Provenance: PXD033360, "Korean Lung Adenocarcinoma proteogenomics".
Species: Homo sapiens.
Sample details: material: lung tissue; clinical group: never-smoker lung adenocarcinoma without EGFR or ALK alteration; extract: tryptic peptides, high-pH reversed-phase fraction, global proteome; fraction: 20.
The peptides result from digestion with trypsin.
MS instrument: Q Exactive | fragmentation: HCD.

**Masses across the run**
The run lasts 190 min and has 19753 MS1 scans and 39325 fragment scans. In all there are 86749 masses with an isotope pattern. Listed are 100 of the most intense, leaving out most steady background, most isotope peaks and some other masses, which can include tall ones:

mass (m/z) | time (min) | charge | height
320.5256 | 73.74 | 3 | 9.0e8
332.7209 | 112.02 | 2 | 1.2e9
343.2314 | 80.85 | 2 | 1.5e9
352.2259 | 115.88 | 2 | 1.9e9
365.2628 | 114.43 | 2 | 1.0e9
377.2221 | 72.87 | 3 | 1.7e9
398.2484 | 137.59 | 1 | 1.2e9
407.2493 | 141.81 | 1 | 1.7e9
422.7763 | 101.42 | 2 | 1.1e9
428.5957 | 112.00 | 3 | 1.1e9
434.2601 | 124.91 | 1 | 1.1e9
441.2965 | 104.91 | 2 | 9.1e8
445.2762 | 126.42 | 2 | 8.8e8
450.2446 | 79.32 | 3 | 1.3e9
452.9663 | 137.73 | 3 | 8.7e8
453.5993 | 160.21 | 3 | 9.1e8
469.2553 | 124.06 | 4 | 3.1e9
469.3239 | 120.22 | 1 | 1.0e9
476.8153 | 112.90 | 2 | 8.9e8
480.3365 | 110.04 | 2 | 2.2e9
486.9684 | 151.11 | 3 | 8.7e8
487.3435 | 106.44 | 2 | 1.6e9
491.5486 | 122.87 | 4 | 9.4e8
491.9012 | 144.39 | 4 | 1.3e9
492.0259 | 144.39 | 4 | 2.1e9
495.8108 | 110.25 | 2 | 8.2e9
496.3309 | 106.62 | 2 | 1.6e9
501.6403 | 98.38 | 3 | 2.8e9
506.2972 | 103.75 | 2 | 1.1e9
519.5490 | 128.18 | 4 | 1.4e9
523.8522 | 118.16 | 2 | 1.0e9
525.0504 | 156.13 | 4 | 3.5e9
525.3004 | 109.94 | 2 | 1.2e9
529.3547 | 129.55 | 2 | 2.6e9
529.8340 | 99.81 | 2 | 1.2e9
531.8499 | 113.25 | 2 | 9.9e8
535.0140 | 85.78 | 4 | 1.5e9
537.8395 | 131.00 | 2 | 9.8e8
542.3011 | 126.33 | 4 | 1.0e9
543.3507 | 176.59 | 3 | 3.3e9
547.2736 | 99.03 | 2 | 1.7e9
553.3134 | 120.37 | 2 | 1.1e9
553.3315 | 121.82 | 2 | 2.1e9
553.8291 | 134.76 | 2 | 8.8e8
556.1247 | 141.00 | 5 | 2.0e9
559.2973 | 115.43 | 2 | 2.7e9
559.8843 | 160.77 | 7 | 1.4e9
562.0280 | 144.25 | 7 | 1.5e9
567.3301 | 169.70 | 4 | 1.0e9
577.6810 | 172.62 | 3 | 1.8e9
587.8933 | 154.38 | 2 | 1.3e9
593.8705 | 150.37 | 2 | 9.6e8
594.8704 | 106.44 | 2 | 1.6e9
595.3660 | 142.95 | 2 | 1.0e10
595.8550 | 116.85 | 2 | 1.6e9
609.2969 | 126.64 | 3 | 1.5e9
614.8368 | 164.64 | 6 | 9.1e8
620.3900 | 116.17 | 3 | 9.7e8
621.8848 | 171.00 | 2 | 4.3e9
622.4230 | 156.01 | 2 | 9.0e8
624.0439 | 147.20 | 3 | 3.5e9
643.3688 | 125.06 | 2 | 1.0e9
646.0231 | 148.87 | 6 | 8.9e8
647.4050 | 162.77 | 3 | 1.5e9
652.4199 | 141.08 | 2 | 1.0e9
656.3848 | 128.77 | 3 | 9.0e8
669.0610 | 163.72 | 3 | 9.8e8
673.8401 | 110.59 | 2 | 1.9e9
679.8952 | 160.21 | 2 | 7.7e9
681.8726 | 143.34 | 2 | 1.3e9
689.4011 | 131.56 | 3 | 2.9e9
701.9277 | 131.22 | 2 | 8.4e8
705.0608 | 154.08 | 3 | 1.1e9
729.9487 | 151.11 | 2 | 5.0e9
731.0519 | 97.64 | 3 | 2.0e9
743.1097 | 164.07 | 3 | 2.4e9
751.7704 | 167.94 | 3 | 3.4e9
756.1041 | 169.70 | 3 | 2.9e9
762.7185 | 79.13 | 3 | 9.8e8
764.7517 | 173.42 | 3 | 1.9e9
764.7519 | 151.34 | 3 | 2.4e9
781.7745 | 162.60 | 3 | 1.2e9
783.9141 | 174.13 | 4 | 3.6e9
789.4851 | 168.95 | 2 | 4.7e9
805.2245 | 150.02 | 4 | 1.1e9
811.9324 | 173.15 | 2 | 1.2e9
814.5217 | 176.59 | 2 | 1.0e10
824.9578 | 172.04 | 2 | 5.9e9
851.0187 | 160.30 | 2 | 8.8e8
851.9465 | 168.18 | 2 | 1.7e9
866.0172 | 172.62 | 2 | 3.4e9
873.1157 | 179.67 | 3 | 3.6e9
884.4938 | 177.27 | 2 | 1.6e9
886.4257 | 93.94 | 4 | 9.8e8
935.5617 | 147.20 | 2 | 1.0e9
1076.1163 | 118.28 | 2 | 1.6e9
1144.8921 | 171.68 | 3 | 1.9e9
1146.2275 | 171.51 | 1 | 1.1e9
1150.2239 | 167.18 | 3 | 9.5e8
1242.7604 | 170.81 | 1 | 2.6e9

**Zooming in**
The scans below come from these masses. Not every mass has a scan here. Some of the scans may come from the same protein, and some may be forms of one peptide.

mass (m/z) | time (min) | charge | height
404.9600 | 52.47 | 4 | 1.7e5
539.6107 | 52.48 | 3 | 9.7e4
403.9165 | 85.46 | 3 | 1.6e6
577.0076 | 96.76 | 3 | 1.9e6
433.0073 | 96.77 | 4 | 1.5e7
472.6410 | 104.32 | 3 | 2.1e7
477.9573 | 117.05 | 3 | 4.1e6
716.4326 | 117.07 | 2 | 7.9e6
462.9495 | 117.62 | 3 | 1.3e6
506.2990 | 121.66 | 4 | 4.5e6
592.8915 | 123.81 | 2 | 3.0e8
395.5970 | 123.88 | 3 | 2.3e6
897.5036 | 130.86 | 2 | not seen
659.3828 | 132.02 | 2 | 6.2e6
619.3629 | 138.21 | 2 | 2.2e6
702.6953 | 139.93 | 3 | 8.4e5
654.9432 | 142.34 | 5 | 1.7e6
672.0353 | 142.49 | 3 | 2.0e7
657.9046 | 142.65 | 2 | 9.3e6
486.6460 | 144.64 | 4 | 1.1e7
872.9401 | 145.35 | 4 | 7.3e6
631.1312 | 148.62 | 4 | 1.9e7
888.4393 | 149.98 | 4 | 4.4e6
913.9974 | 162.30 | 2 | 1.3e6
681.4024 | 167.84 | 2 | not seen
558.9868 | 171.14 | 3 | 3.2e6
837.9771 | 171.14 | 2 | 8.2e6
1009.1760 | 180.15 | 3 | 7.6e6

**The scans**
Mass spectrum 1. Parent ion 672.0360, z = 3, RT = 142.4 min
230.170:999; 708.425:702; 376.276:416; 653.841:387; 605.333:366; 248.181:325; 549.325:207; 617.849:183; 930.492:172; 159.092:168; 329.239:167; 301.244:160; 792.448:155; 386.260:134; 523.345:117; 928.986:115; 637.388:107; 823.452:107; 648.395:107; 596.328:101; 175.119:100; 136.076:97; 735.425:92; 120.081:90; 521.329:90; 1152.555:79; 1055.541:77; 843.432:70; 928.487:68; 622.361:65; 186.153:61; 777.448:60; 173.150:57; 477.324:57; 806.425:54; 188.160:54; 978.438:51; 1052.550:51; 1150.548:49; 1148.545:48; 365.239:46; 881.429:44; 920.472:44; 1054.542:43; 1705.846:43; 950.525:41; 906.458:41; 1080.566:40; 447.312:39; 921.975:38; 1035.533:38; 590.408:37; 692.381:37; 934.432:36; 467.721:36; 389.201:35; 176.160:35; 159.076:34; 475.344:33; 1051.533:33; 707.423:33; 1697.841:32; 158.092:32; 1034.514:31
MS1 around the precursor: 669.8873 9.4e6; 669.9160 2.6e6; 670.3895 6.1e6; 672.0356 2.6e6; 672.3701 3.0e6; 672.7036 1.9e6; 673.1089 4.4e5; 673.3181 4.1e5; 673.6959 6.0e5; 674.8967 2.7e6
Peak assignments:
376.28 → y_1 +K[TMT6plex]
523.35 → y_2 +F
637.39 → y_3 +N
708.43 → y_4 +A
823.45 → y_5 +N[Deamidated]
843.43 → y_13²⁺
329.24 → b_1 +[TMT6plex]-V
386.26 → b_2 +G
549.33 → b_3 +Y
648.40 → b_4 +V
735.43 → b_5 +S
792.45 → b_6 +G
596.33 → b_9²⁺ +WGR
653.84 → b_10²⁺ +N[Deamidated]
806.43 → y_5-NH3
301.24 → a_1
521.33 → a_3
120.08 → immonium F
136.08 → immonium Y
159.09 → immonium W
230.17 → tag ion
Interpretation: [TMT6plex]-VGYVSGWGRN[Deamidated]ANFK[TMT6plex] [99%]
Protein: Haptoglobin (HP, P00738)

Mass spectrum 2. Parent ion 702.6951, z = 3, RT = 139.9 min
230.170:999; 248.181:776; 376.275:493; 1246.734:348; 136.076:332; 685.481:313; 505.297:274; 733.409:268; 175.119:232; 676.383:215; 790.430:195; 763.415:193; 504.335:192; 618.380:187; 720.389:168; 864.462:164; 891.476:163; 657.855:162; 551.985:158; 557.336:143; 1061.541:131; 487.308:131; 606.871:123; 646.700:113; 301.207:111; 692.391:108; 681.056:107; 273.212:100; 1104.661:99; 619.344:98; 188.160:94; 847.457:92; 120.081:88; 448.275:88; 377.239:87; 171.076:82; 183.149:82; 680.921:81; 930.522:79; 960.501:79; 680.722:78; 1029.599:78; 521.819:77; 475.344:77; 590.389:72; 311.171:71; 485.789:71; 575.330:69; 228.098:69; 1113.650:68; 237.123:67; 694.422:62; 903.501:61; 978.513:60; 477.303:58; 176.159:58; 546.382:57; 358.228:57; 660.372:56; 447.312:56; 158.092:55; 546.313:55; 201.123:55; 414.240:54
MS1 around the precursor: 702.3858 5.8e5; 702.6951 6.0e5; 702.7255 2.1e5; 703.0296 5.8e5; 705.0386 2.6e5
Peak assignments:
376.28 → y_1 +K[TMT6plex]
504.34 → y_2 +Q
676.38 → y_4 +GD
763.42 → y_5 +S
864.46 → y_6 +T
377.24 → b_1 +[TMT6plex]-F
448.28 → b_2 +A
505.30 → b_3 +G
618.38 → b_4 +I
733.41 → b_5 +D
790.43 → b_6 +G
891.48 → b_7 +T
978.51 → b_8 +S
487.31 → y_2-NH3
960.50 → b_8-H2O
1061.54 → b_9-H2O
477.30 → a_3
590.39 → a_4
120.08 → immonium F
136.08 → immonium Y
230.17 → tag ion
Interpretation: [TMT6plex]-FAGIDGTSTYTSGDQK[TMT6plex] [99%]
Protein: Transforming growth factor beta-2 proprotein (TGFB2, P61812)

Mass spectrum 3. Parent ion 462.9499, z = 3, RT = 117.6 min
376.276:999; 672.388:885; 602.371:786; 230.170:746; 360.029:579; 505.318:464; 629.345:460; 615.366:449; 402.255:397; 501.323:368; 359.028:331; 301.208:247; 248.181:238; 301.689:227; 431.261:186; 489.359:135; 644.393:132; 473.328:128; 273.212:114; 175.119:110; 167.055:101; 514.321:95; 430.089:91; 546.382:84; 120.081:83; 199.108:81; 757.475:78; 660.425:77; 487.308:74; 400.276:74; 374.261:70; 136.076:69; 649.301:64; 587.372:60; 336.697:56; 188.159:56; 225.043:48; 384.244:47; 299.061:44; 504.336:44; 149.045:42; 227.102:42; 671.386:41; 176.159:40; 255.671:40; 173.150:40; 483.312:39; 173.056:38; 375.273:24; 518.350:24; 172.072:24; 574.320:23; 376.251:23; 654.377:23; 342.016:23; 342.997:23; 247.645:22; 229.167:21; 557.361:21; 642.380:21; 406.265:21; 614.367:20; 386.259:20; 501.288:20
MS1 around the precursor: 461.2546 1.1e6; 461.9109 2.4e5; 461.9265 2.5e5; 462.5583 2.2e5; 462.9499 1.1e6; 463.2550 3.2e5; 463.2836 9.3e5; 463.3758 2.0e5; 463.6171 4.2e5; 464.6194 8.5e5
Peak assignments:
376.28 → y_1 +K[TMT6plex]
505.32 → y_2 +E
602.37 → y_3 +P
301.69 → y_3²⁺
301.21 → b_1 +[TMT6plex]-A
402.26 → b_2 +T
501.32 → b_3 +V
615.37 → b_4 +N
672.39 → b_5 +G
487.31 → y_2-H2O
384.24 → b_2-H2O
483.31 → b_3-H2O
654.38 → b_5-H2O
273.21 → a_1
374.26 → a_2
473.33 → a_3
587.37 → a_4
644.39 → a_5
172.07 → internal NG
199.11 → internal PE-CO
227.10 → internal PE
230.17 → tag ion
Interpretation: [TMT6plex]-ATVNGLPEK[TMT6plex] [99%]
Protein: Leukocyte-associated immunoglobulin-like receptor 1 (LAIR1, Q6GTX8)

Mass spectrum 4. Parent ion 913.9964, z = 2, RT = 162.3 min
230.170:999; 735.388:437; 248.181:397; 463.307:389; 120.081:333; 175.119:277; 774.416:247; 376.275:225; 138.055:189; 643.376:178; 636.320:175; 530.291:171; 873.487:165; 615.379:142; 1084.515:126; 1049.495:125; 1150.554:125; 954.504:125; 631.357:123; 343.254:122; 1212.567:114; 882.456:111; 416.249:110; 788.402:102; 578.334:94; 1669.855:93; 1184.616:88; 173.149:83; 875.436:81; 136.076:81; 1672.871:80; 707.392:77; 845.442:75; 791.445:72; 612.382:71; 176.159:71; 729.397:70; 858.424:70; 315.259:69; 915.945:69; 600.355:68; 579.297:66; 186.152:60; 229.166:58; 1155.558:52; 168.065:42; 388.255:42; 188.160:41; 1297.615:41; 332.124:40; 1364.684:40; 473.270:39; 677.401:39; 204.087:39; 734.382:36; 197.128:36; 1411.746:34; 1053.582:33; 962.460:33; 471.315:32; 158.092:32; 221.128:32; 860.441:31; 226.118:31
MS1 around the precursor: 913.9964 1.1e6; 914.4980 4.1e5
Peak assignments:
376.28 → y_1 +K[TMT6plex]
463.31 → y_2 +S
578.33 → y_3 +D
677.40 → y_4 +V
791.45 → y_5 +N
954.50 → y_6 +Y
1053.58 → y_7 +V
1184.62 → y_8 +M
1411.75 → y_11 +GGI
416.25 → b_1 +[TMT6plex]-W
473.27 → b_2 +G
530.29 → b_3 +G
643.38 → b_4 +I
774.42 → b_5 +M
873.49 → b_6 +V
1364.68 → b_10
388.26 → a_1
615.38 → a_4
136.08 → immonium Y
230.17 → tag ion
Interpretation: [TMT6plex]-WGGIMVYNVDSK[TMT6plex] [99%]
Protein: GPI-anchor transamidase component PIGS (PIGS, Q96S52)

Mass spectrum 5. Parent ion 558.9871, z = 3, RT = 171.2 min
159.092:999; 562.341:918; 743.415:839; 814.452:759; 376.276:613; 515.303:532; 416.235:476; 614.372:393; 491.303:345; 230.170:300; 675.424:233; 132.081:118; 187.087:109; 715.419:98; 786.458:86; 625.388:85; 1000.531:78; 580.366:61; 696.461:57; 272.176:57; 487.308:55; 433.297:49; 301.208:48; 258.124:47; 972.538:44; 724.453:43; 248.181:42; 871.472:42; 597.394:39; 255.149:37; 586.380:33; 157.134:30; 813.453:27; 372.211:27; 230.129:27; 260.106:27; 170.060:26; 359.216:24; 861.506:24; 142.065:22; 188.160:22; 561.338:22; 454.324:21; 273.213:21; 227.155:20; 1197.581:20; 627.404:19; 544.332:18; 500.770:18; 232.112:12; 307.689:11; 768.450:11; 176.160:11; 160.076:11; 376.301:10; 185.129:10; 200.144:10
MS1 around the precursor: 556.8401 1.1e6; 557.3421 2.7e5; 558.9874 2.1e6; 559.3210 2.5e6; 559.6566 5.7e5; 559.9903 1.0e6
Peak assignments:
376.28 → y_1 +K[TMT6plex]
491.30 → y_2 +D
562.34 → y_3 +A
675.42 → y_4 +I
861.51 → y_5 +W
301.21 → b_1 +[TMT6plex]-A
416.24 → b_2 +D
515.30 → b_3 +V
614.37 → b_4 +V
743.42 → b_5 +E
814.45 → b_6 +A
1000.53 → b_7 +W
544.33 → y_3-H2O
273.21 → a_1
487.31 → a_3
586.38 → a_4
715.42 → a_5
786.46 → a_6
972.54 → a_7
157.13 → internal IA-CO
185.13 → internal IA
230.13 → internal AW-CO
258.12 → internal AW
159.09 → immonium W
230.17 → tag ion
Interpretation: [TMT6plex]-ADVVEAWIADK[TMT6plex] [99%]
Protein: Spectrin alpha chain, erythrocytic 1 (SPTA1, P02549)

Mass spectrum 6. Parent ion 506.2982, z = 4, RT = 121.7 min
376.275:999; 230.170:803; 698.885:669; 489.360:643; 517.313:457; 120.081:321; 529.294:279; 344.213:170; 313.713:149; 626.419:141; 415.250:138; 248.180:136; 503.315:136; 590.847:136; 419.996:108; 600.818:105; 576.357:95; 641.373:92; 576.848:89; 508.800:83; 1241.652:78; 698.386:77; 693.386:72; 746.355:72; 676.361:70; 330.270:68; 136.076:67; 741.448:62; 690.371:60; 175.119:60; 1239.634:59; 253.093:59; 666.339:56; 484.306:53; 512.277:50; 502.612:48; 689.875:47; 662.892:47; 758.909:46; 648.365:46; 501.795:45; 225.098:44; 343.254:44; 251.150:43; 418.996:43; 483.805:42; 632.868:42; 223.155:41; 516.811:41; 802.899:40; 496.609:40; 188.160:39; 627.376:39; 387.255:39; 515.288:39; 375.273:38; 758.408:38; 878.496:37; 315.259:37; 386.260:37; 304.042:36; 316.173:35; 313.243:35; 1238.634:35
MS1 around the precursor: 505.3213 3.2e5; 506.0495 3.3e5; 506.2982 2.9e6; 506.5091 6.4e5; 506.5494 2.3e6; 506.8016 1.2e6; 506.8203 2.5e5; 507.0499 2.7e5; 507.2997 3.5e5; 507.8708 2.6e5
Peak assignments:
376.28 → y_1 +K[TMT6plex]
489.36 → y_2 +L
626.42 → y_3 +H
313.71 → y_3²⁺
741.45 → y_4 +D
344.21 → b_1 +[TMT6plex]-N
415.25 → b_2 +A
529.29 → b_3 +N
676.36 → b_4 +F
517.31 → b_5²⁺ +K[TMT6plex]
590.85 → b_6²⁺ +F
641.37 → b_7²⁺ +T
698.89 → b_8²⁺ +D
508.80 → b_5-NH3²⁺
689.88 → b_8-H2O²⁺
690.37 → b_8-NH3²⁺
758.41 → b_9-H2O²⁺
387.26 → a_2
648.37 → a_4
501.80 → precursor-H2O⁴⁺
223.16 → internal HL-CO
225.10 → internal DH-CO
251.15 → internal HL
253.09 → internal DH
120.08 → immonium F
230.17 → tag ion
758.91 → b_9-H2O²⁺+i
Interpretation: [TMT6plex]-NANFK[TMT6plex]FTDHLK[TMT6plex] [99%]
Protein: Haptoglobin (HP, P00738)

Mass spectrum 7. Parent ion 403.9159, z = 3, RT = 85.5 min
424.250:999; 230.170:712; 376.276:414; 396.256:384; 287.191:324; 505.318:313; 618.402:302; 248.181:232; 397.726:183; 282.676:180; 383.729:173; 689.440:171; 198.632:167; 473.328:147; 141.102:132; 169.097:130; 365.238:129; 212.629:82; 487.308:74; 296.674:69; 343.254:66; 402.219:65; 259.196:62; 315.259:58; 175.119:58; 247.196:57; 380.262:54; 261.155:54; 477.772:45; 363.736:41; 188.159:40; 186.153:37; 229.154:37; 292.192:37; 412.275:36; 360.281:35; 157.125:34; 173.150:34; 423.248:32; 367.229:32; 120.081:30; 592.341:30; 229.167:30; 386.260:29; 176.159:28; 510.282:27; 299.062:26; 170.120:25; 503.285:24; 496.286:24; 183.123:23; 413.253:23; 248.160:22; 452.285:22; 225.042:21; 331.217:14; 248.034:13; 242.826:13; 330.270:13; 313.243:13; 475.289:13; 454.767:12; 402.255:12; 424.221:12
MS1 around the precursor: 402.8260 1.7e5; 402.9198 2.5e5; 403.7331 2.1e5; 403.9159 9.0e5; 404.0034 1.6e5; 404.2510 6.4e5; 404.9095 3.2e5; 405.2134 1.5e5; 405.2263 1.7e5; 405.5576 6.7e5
Peak assignments:
376.28 → y_1 +K[TMT6plex]
505.32 → y_2 +E
618.40 → y_3 +L
689.44 → y_4 +A
287.19 → b_1 +[TMT6plex]-G
424.25 → b_2 +H
212.63 → b_2²⁺
261.16 → b_3²⁺ +P
592.34 → b_4 +A
296.67 → b_4²⁺
487.31 → y_2-H2O
259.20 → a_1
396.26 → a_2
141.10 → internal PA-CO
169.10 → internal PA
230.17 → tag ion
Interpretation: [TMT6plex]-GHPALEK[TMT6plex] [99%]
Protein: Intraflagellar transport protein 172 homolog (IFT172, Q9UG01)

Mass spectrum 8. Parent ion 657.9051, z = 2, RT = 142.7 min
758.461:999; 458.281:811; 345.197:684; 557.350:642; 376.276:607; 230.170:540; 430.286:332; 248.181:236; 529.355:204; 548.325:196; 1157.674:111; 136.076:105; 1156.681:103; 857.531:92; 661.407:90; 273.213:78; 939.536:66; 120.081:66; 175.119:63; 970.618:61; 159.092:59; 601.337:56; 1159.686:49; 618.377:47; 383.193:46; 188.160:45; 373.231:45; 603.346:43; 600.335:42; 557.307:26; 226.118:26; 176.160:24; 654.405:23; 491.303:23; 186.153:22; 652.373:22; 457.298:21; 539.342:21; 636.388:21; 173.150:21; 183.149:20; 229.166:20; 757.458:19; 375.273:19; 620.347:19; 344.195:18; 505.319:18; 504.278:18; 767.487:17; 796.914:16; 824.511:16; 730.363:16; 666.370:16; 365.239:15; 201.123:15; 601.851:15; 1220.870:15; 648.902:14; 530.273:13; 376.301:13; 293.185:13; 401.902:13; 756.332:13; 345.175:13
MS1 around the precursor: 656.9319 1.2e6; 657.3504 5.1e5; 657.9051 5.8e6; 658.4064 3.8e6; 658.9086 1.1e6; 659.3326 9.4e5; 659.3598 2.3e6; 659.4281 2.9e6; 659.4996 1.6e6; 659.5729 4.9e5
Peak assignments:
376.28 → y_1 +K[TMT6plex]
491.30 → y_2 +D
548.33 → y_3 +G
661.41 → y_4 +L
758.46 → y_5 +P
857.53 → y_6 +V
970.62 → y_7 +L
345.20 → b_1 +[TMT6plex]-D
458.28 → b_2 +L
557.35 → b_3 +V
654.41 → b_4 +P
767.49 → b_5 +L
824.51 → b_6 +G
939.54 → b_7 +D
539.34 → b_3-H2O
636.39 → b_4-H2O
430.29 → a_2
529.36 → a_3
648.90 → precursor-H2O²⁺
383.19 → internal PLGD
230.17 → tag ion
Interpretation: [TMT6plex]-DLVPLGDK[TMT6plex] [99%]
Protein: Spectrin alpha chain, erythrocytic 1 (SPTA1, P02549)

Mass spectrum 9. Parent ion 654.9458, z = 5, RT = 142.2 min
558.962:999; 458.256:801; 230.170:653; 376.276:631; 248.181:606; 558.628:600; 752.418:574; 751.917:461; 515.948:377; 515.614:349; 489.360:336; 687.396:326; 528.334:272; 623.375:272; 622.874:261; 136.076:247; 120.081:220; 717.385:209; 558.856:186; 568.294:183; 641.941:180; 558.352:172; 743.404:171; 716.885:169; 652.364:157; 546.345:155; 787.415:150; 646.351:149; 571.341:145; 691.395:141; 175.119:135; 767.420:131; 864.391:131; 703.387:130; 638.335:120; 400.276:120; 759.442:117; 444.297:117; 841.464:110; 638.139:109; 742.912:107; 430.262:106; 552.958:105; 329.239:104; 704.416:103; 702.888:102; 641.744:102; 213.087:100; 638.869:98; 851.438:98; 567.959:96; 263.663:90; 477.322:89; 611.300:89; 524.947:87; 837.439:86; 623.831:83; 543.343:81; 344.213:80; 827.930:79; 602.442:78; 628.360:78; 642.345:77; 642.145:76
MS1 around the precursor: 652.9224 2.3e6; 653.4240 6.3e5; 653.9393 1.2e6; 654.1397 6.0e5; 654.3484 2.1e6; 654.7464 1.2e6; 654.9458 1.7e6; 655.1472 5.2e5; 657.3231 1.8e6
Peak assignments:
376.28 → y_1 +K[TMT6plex]
489.36 → y_2 +I
602.44 → y_3 +I
444.30 → y_5²⁺ +RE
558.35 → y_7²⁺ +VE
622.87 → y_8²⁺ +E
687.40 → y_9²⁺ +E
751.92 → y_10²⁺ +E
329.24 → b_1 +[TMT6plex]-V
400.28 → b_2 +A
528.33 → b_3 +Q
691.40 → b_4 +Y
652.36 → b_9²⁺
716.89 → b_10²⁺ +E
742.91 → y_10-H2O²⁺
743.40 → y_10-NH3²⁺
136.08 → immonium Y
230.17 → tag ion
558.86 → y_7²⁺+i
623.38 → y_8²⁺+i
717.39 → b_10²⁺+i
752.42 → y_10²⁺+i
Interpretation: [TMT6plex]-VAQYVVREEEM[Oxidation]GEEEEVEREIIK[TMT6plex] as its M+3 isotope [99%]
Protein: Chromodomain-helicase-DNA-binding protein 4 (CHD4, Q14839)

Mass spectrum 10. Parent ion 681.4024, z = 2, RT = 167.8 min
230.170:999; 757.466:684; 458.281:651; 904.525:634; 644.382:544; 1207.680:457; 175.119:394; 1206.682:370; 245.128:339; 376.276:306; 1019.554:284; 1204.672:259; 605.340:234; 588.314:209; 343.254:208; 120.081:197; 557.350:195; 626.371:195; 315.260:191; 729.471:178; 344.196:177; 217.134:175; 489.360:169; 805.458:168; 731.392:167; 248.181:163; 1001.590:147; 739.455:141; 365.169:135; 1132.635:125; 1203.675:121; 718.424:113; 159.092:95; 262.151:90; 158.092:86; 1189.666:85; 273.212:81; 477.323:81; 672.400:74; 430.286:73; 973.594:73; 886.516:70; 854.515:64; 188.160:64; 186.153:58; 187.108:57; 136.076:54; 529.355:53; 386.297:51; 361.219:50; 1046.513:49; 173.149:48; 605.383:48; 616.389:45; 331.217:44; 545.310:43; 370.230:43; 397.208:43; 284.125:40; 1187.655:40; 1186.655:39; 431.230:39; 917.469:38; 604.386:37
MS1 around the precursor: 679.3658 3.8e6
Peak assignments:
175.12 → y_1 +R
262.15 → y_2 +S
361.22 → y_3 +V
605.34 → y_5 +PF
718.42 → y_6 +L
805.46 → y_7 +S
904.53 → y_8 +V
1019.55 → y_9 +D
343.25 → b_1 +[TMT6plex]-L
458.28 → b_2 +D
557.35 → b_3 +V
644.38 → b_4 +S
757.47 → b_5 +L
854.52 → b_6 +P
1001.59 → b_7 +F
158.09 → y_1-NH3
344.20 → y_3-NH3
588.31 → y_5-NH3
886.52 → y_8-H2O
626.37 → b_4-H2O
739.46 → b_5-H2O
315.26 → a_1
430.29 → a_2
529.36 → a_3
616.39 → a_4
729.47 → a_5
973.59 → a_7
672.40 → precursor-H2O²⁺
187.11 → internal VS
217.13 → internal PF-CO
245.13 → internal PF
431.23 → internal PFVS
120.08 → immonium F
230.17 → tag ion
Interpretation: [TMT6plex]-LDVSLPFVSR [99%]
Protein: Mediator of DNA damage checkpoint protein 1 (MDC1, Q14676)

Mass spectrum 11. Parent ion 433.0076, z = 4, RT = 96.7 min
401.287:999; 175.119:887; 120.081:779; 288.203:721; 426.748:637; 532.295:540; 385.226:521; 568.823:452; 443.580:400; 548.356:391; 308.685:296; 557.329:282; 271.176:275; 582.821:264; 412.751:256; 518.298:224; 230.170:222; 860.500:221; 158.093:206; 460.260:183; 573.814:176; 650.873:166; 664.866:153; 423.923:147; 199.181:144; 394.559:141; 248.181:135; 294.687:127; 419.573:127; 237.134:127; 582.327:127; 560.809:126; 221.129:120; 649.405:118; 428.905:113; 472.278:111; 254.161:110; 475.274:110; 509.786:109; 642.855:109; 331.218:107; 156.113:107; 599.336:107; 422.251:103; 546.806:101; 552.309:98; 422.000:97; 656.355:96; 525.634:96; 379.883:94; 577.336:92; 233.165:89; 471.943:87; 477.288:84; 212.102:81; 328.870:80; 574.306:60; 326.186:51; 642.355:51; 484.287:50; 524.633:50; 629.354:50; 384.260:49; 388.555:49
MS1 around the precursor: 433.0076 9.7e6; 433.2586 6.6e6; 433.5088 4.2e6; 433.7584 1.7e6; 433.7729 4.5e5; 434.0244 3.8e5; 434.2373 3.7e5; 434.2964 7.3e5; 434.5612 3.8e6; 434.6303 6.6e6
Peak assignments:
175.12 → y_1 +R
288.20 → y_2 +I
401.29 → y_3 +I
548.36 → y_4 +F
649.41 → y_5 +T
860.50 → y_7 +PN
557.33 → y_9²⁺ +PR
423.92 → y_10³⁺ +R
331.22 → b_1 +[TMT6plex]-T
460.26 → b_2 +E
308.69 → b_3²⁺ +R
394.56 → b_8³⁺
664.87 → b_9²⁺ +F
443.58 → b_9³⁺
158.09 → y_1-NH3
271.18 → y_2-NH3
384.26 → y_3-NH3
599.34 → b_3-NH3
426.75 → b_5-NH3²⁺
475.27 → b_6-NH3²⁺
532.30 → b_7-NH3²⁺
582.33 → b_8-H2O²⁺
582.82 → b_8-NH3²⁺
656.36 → b_9-NH3²⁺
212.10 → internal PN
254.16 → internal RP
120.08 → immonium F
230.17 → tag ion
Interpretation: [TMT6plex]-TERPRPNTFIIR [99%]
Protein: RAC-alpha serine/threonine-protein kinase (AKT1, P31749)

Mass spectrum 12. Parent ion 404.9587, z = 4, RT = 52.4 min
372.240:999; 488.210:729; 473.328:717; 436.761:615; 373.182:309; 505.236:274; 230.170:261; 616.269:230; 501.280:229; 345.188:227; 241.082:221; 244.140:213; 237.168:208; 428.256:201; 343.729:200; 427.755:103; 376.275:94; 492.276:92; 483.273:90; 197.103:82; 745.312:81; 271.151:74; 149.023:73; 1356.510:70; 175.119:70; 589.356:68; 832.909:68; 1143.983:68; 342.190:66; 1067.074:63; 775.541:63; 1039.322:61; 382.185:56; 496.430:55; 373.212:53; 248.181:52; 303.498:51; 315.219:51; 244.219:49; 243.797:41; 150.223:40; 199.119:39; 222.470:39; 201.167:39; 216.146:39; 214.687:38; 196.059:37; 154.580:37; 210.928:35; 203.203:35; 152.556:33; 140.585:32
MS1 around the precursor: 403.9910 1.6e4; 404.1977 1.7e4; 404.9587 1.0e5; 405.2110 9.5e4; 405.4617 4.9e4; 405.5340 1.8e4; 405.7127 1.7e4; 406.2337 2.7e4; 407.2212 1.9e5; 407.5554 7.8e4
Peak assignments:
376.28 → y_1 +K[TMT6plex]
473.33 → y_2 +P
237.17 → y_2²⁺
315.22 → y_3²⁺ +R
343.73 → y_4²⁺ +G
372.24 → y_5²⁺ +G
436.76 → y_6²⁺ +E
501.28 → y_7²⁺ +E
244.14 → b_2 +RS
373.18 → b_3 +E
488.21 → b_4 +D
616.27 → b_5 +Q
745.31 → b_6 +E
427.76 → y_6-H2O²⁺
492.28 → y_7-H2O²⁺
216.15 → a_2
345.19 → a_3
271.15 → internal GGR
230.17 → tag ion
Interpretation: RSEDQEEGGRPK[TMT6plex] [99%]
Protein: E3 ubiquitin-protein ligase ZNF598 (ZNF598, Q86UK7)

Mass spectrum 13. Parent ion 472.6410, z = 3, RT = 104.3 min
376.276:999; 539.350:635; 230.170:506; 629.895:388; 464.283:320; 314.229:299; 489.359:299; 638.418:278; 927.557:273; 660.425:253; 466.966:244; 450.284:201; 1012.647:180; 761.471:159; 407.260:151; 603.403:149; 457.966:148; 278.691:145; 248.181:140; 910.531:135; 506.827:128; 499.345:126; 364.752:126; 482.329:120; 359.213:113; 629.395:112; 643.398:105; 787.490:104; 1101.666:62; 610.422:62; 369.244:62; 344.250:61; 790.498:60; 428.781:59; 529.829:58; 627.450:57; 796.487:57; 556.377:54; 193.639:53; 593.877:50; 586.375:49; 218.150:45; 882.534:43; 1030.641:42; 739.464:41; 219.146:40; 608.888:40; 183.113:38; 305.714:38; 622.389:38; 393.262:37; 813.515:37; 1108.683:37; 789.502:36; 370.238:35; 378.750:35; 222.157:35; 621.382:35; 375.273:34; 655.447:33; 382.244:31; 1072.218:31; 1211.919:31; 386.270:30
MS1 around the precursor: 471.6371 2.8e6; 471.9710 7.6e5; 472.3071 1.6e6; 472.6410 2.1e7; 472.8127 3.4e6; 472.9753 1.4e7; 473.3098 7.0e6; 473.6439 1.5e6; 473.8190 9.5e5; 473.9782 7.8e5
Peak assignments:
376.28 → y_1 +K[TMT6plex]
489.36 → y_2 +I
603.40 → y_3 +N
660.43 → y_4 +G
761.47 → y_5 +T
1030.64 → y_8 +LGV
386.27 → b_1 +[TMT6plex]-R
193.64 → b_1²⁺
556.38 → b_3 +LG
278.69 → b_3²⁺
655.45 → b_4 +V
378.75 → b_5²⁺ +T
813.52 → b_6 +G
407.26 → b_6²⁺
927.56 → b_7 +N
464.28 → b_7²⁺
586.38 → y_3-NH3
643.40 → y_4-NH3
450.28 → y_7-H2O²⁺
482.33 → b_2-NH3
539.35 → b_3-NH3
638.42 → b_4-NH3
739.46 → b_5-NH3
370.24 → b_5-NH3²⁺
796.49 → b_6-NH3
910.53 → b_7-NH3
627.45 → a_4
466.97 → precursor-NH3³⁺
230.17 → tag ion
Interpretation: [TMT6plex]-RLGVTGNIK[TMT6plex] [99%]
Protein: Protein kinase C delta type (PRKCD, Q05655)

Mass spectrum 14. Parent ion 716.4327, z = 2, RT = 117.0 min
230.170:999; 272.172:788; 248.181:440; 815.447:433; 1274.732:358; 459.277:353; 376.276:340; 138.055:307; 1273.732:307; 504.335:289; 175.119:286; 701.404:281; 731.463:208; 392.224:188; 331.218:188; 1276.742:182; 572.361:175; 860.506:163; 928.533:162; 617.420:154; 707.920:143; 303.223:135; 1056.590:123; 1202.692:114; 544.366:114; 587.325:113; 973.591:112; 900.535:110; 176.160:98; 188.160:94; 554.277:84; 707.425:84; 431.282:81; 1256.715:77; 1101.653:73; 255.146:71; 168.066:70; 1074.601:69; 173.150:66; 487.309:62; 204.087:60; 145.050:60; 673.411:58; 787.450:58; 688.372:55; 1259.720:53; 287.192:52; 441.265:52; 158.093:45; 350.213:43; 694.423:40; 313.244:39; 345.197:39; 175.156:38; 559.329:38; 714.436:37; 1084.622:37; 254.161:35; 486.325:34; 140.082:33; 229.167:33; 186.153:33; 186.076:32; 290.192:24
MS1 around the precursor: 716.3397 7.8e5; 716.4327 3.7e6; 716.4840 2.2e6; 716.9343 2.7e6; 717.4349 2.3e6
Peak assignments:
376.28 → y_1 +K[TMT6plex]
504.34 → y_2 +Q
617.42 → y_3 +I
731.46 → y_4 +N
860.51 → y_5 +E
973.59 → y_6 +L
1101.65 → y_7 +Q
331.22 → b_1 +[TMT6plex]-T
459.28 → b_2 +Q
572.36 → b_3 +L
701.40 → b_4 +E
815.45 → b_5 +N
928.53 → b_6 +I
1056.59 → b_7 +Q
486.33 → y_2-H2O
487.31 → y_2-NH3
714.44 → y_4-NH3
1084.62 → y_7-NH3
441.27 → b_2-H2O
303.22 → a_1
431.28 → a_2
544.37 → a_3
673.41 → a_4
787.45 → a_5
900.54 → a_6
707.43 → precursor-H2O²⁺
707.92 → precursor-NH3²⁺
230.17 → tag ion
Interpretation: [TMT6plex]-TQLENIQK[TMT6plex] [99%]
Protein: Spectrin alpha chain, erythrocytic 1 (SPTA1, P02549)

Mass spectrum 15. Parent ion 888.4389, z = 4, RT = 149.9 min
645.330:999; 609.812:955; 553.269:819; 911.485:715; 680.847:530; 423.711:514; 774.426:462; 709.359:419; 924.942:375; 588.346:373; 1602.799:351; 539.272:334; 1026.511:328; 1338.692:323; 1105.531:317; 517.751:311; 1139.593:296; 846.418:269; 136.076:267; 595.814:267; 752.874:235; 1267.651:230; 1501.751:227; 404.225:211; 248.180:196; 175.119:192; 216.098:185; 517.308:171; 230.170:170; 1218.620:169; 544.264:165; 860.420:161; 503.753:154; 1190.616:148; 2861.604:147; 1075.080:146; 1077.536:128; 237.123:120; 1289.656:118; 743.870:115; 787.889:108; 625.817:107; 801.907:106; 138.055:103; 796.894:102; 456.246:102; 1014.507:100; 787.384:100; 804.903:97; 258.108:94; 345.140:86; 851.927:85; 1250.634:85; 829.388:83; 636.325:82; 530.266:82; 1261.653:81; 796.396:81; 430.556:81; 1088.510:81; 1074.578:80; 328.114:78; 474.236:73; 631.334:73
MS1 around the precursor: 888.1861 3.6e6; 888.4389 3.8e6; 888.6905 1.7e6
Peak assignments:
175.12 → y_1 +R
404.23 → y_3 +TQ
517.31 → y_4 +L
588.35 → y_5 +A
774.43 → y_6 +W
911.49 → y_7 +H
456.25 → y_7²⁺
1026.51 → y_8 +D
1139.59 → y_9 +L
1267.65 → y_10 +Q
1338.69 → y_11 +A
1501.75 → y_12 +Y
1602.80 → y_13 +T
801.91 → y_13²⁺
846.42 → b_5
423.71 → b_5²⁺
474.24 → b_6²⁺ +T
517.75 → b_7²⁺ +S
1105.53 → b_8 +A
553.27 → b_8²⁺
1218.62 → b_9 +L
609.81 → b_9²⁺
1289.66 → b_10 +A
645.33 → b_10²⁺
680.85 → b_11²⁺ +A
709.36 → b_12²⁺ +G
752.87 → b_13²⁺ +S
796.40 → b_14²⁺ +S
860.42 → b_15²⁺ +Q
924.94 → b_16²⁺ +E
1250.63 → y_10-NH3
625.82 → y_10-NH3²⁺
1014.51 → y_17-H2O²⁺
829.39 → b_5-NH3
1088.51 → b_8-NH3
544.26 → b_8-H2O²⁺
636.33 → b_10-H2O²⁺
743.87 → b_13-H2O²⁺
787.38 → b_14-H2O²⁺
1077.54 → a_8
1190.62 → a_9
1261.65 → a_10
216.10 → internal SQ
258.11 → internal QE
345.14 → internal SQE
136.08 → immonium Y
230.17 → tag ion
787.89 → b_14-H2O²⁺+i
796.89 → b_14²⁺+i
Interpretation: [TMT6plex]-DRETDTSALAAGSSQEVTYAQLDHWALTQR as its M+1 isotope [99%]
Protein: Leukocyte-associated immunoglobulin-like receptor 1 (LAIR1, Q6GTX8)

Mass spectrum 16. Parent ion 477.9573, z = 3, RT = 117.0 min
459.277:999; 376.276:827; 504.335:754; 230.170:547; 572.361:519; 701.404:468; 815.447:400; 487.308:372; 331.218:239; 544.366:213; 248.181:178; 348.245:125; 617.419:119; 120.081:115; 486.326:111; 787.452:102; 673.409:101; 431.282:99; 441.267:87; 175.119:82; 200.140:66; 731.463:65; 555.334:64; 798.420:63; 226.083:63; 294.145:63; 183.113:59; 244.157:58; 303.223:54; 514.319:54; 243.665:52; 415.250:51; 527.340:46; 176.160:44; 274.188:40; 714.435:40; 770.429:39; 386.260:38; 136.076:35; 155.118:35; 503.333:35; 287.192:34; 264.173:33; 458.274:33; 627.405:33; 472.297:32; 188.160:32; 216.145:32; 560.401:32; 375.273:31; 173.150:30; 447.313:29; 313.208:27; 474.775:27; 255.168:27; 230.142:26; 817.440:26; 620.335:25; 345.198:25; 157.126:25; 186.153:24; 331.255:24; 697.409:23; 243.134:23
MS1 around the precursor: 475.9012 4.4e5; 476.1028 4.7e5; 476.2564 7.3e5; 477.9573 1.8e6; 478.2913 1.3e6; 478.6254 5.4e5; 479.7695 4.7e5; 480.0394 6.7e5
Same neutral mass as scan 14, in a different charge state and at about the same time. Recurring here: that scan's b_2, b_3, b_4, b_5, y_1, y_2, y_3 and y_4.
Peak assignments:
376.28 → y_1 +K[TMT6plex]
504.34 → y_2 +Q
617.42 → y_3 +I
731.46 → y_4 +N
331.22 → b_1 +[TMT6plex]-T
459.28 → b_2 +Q
572.36 → b_3 +L
701.40 → b_4 +E
815.45 → b_5 +N
486.33 → y_2-H2O
487.31 → y_2-NH3
244.16 → y_2-NH3²⁺
714.44 → y_4-NH3
441.27 → b_2-H2O
555.33 → b_3-NH3
798.42 → b_5-NH3
303.22 → a_1
431.28 → a_2
544.37 → a_3
673.41 → a_4
787.45 → a_5
243.13 → internal LE
230.17 → tag ion
Interpretation: [TMT6plex]-TQLENIQK[TMT6plex] [99%]
Protein: Spectrin alpha chain, erythrocytic 1 (SPTA1, P02549)

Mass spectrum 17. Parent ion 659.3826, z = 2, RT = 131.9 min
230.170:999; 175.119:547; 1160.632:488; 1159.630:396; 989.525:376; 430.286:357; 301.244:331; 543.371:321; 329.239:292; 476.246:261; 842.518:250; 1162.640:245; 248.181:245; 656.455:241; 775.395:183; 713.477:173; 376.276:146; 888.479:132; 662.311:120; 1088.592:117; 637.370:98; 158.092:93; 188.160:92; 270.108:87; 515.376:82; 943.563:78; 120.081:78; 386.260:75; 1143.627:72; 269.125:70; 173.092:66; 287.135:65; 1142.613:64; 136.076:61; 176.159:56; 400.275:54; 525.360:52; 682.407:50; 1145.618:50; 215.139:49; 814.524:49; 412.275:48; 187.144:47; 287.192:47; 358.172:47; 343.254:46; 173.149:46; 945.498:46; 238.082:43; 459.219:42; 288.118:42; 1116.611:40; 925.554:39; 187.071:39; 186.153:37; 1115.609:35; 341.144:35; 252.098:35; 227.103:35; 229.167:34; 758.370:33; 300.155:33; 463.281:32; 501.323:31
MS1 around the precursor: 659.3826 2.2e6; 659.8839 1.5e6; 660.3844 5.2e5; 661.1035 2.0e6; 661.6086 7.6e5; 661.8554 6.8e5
Peak assignments:
175.12 → y_1 +R
476.25 → y_4 +TAE
662.31 → y_6 +GE
775.40 → y_7 +L
888.48 → y_8 +I
989.53 → y_9 +T
329.24 → b_1 +[TMT6plex]-V
430.29 → b_2 +T
543.37 → b_3 +I
656.46 → b_4 +L
713.48 → b_5 +G
842.52 → b_6 +E
943.56 → b_7 +T
158.09 → y_1-NH3
287.14 → y_2-NH3
358.17 → y_3-NH3
459.22 → y_4-NH3
758.37 → y_7-NH3
412.28 → b_2-H2O
525.36 → b_3-H2O
925.55 → b_7-H2O
301.24 → a_1
515.38 → a_3
814.52 → a_6
173.09 → internal TA
187.07 → internal GE
187.14 → internal TI-CO
215.14 → internal TI
270.11 → internal GET-H2O
288.12 → internal GET
300.16 → internal LGE
230.17 → tag ion
Interpretation: [TMT6plex]-VTILGETAER [99%]
Protein: Spectrin alpha chain, erythrocytic 1 (SPTA1, P02549)

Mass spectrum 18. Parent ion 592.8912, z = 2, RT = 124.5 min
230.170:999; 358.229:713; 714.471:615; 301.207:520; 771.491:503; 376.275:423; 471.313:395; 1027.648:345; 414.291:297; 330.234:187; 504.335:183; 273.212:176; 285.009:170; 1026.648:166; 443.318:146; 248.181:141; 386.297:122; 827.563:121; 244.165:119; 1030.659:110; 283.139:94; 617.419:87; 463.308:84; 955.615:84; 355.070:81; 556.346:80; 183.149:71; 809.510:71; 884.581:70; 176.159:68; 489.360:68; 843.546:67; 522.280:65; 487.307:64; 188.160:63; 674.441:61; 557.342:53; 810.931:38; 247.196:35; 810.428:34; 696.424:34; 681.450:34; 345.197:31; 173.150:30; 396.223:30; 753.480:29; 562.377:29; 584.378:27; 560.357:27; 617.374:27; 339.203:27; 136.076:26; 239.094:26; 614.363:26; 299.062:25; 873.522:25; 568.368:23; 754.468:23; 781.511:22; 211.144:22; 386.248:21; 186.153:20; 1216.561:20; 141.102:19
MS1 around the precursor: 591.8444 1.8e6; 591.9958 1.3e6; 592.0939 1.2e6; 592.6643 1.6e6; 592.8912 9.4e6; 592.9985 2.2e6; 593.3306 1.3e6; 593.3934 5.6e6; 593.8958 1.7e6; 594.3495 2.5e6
Peak assignments:
376.28 → y_1 +K[TMT6plex]
489.36 → y_2 +L
617.42 → y_3 +Q
674.44 → y_4 +G
771.49 → y_5 +P
386.25 → y_5²⁺
884.58 → y_6 +L
301.21 → b_1 +[TMT6plex]-A
414.29 → b_2 +L
568.37 → b_4 +PG
696.42 → b_5 +Q
809.51 → b_6 +L
754.47 → y_5-NH3
273.21 → a_1
386.30 → a_2
781.51 → a_6
584.38 → precursor-NH3²⁺
283.14 → internal PGQ
396.22 → internal LPGQ
230.17 → tag ion
Interpretation: [TMT6plex]-ALPGQLK[TMT6plex] [90%]
Protein: Glutathione S-transferase P (GSTP1, P09211)

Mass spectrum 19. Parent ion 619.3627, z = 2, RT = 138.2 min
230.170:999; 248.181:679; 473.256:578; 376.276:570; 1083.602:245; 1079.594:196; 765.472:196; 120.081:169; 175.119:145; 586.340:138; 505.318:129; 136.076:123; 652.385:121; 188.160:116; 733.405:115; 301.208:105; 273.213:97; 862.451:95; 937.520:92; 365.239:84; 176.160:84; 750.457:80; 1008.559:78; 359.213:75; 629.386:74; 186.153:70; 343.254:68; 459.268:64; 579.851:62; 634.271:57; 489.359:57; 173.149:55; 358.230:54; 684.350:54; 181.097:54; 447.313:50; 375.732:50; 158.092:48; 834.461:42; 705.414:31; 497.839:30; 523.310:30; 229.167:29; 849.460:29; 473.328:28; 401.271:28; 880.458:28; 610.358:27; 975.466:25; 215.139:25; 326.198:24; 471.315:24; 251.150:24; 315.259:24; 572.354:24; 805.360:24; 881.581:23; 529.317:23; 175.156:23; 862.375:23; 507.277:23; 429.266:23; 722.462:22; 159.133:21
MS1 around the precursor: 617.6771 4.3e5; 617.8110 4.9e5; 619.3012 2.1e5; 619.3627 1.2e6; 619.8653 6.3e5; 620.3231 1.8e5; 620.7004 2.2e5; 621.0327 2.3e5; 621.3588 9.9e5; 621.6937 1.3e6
Peak assignments:
376.28 → y_1 +K[TMT6plex]
505.32 → y_2 +E
652.39 → y_3 +F
765.47 → y_4 +L
937.52 → y_6 +GD
301.21 → b_1 +[TMT6plex]-A
358.23 → b_2 +G
473.26 → b_3 +D
586.34 → b_4 +L
733.41 → b_5 +F
862.45 → b_6 +E
273.21 → a_1
705.41 → a_5
834.46 → a_6
610.36 → precursor-H2O²⁺
120.08 → immonium F
230.17 → tag ion
Interpretation: [TMT6plex]-AGDLFEK[TMT6plex] [99%]
Protein: Intraflagellar transport protein 172 homolog (IFT172, Q9UG01)

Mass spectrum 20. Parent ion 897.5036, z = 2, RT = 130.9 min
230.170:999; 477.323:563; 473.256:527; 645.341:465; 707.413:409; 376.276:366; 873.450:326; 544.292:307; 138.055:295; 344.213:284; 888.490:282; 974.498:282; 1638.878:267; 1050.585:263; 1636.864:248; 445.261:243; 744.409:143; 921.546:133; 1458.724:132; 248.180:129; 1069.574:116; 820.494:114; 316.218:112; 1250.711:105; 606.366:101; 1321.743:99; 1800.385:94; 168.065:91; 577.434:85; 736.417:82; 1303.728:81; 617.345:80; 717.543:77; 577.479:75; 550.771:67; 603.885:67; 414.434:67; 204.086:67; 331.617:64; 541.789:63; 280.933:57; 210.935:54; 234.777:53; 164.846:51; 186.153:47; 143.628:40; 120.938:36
Peak assignments:
376.28 → y_1 +K[TMT6plex]
477.32 → y_2 +T
606.37 → y_3 +E
707.41 → y_4 +T
820.49 → y_5 +L
921.55 → y_6 +T
1050.59 → y_7 +E
1250.71 → y_9 +TV
1321.74 → y_10 +A
344.21 → b_1 +[TMT6plex]-N
473.26 → b_2 +E
544.29 → b_3 +A
645.34 → b_4 +T
744.41 → b_5 +V
873.45 → b_6 +E
974.50 → b_7 +T
617.35 → y_9-NH3²⁺
1303.73 → y_10-H2O
1069.57 → b_8-H2O
316.22 → a_1
445.26 → a_2
888.49 → precursor-H2O²⁺
230.17 → tag ion
Interpretation: [TMT6plex]-NEATVETLTETK[TMT6plex] [90%]
Protein: ATP-dependent RNA helicase DDX24 (DDX24, Q9GZR7)

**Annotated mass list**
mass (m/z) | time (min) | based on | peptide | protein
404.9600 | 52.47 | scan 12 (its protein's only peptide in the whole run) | RSEDQEEGGRPK[TMT6plex] | ZNF598 (rests on one peptide)
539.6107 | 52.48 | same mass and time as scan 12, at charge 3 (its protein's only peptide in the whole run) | RSEDQEEGGRPK[TMT6plex] | ZNF598 (rests on one peptide)
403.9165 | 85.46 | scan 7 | [TMT6plex]-GHPALEK[TMT6plex] | IFT172
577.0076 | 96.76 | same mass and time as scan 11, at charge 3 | [TMT6plex]-TERPRPNTFIIR | AKT1
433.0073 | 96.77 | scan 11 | [TMT6plex]-TERPRPNTFIIR | AKT1
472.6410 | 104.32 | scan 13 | [TMT6plex]-RLGVTGNIK[TMT6plex] | PRKCD
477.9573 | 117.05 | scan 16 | [TMT6plex]-TQLENIQK[TMT6plex] | SPTA1
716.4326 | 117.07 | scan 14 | [TMT6plex]-TQLENIQK[TMT6plex] | SPTA1
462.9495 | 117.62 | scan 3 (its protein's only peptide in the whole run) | [TMT6plex]-ATVNGLPEK[TMT6plex] | LAIR1 (rests on one peptide)
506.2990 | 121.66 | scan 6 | [TMT6plex]-NANFK[TMT6plex]FTDHLK[TMT6plex] | HP
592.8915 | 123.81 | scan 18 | [TMT6plex]-ALPGQLK[TMT6plex] | GSTP1
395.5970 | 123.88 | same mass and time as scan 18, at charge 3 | [TMT6plex]-ALPGQLK[TMT6plex] | GSTP1
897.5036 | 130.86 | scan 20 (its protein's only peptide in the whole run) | [TMT6plex]-NEATVETLTETK[TMT6plex] | DDX24 (rests on one peptide)
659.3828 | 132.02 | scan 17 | [TMT6plex]-VTILGETAER | SPTA1
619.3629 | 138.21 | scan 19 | [TMT6plex]-AGDLFEK[TMT6plex] | IFT172
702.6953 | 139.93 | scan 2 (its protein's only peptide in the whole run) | [TMT6plex]-FAGIDGTSTYTSGDQK[TMT6plex] | TGFB2 (rests on one peptide)
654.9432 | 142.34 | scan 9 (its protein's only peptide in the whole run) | [TMT6plex]-VAQYVVREEEM[Oxidation]GEEEEVEREIIK[TMT6plex] as its M+3 isotope | CHD4 (rests on one peptide)
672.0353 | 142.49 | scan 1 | [TMT6plex]-VGYVSGWGRN[Deamidated]ANFK[TMT6plex] | HP
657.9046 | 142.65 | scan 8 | [TMT6plex]-DLVPLGDK[TMT6plex] | SPTA1
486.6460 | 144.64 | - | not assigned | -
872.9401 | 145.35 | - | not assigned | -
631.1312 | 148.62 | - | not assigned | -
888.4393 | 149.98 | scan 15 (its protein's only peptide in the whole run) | [TMT6plex]-DRETDTSALAAGSSQEVTYAQLDHWALTQR as its M+1 isotope | LAIR1 (rests on one peptide)
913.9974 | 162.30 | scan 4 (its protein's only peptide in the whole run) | [TMT6plex]-WGGIMVYNVDSK[TMT6plex] | PIGS (rests on one peptide)
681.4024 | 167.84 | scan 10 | [TMT6plex]-LDVSLPFVSR | MDC1
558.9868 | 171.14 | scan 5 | [TMT6plex]-ADVVEAWIADK[TMT6plex] | SPTA1
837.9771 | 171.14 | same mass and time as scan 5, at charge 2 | [TMT6plex]-ADVVEAWIADK[TMT6plex] | SPTA1
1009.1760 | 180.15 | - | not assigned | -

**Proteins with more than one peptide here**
- Scans 1 and 6: 2 peptides of Haptoglobin (HP, P00738). These scans cover residues 278-297 of its 406 residues.
- Scans 3 and 15: 2 peptides of Leukocyte-associated immunoglobulin-like receptor 1 (LAIR1, Q6GTX8). These scans cover residues 224-262 of its 287 residues.
- Scans 5, 8, 14, 16 and 17: 4 peptides of Spectrin alpha chain, erythrocytic 1 (SPTA1, P02549). These scans cover residues 635-642, 1231-1248 and 1937-1947 of its 2419 residues.
- Scans 7 and 19: 2 peptides of Intraflagellar transport protein 172 homolog (IFT172, Q9UG01). These scans cover residues 732-738 and 815-821 of its 1749 residues.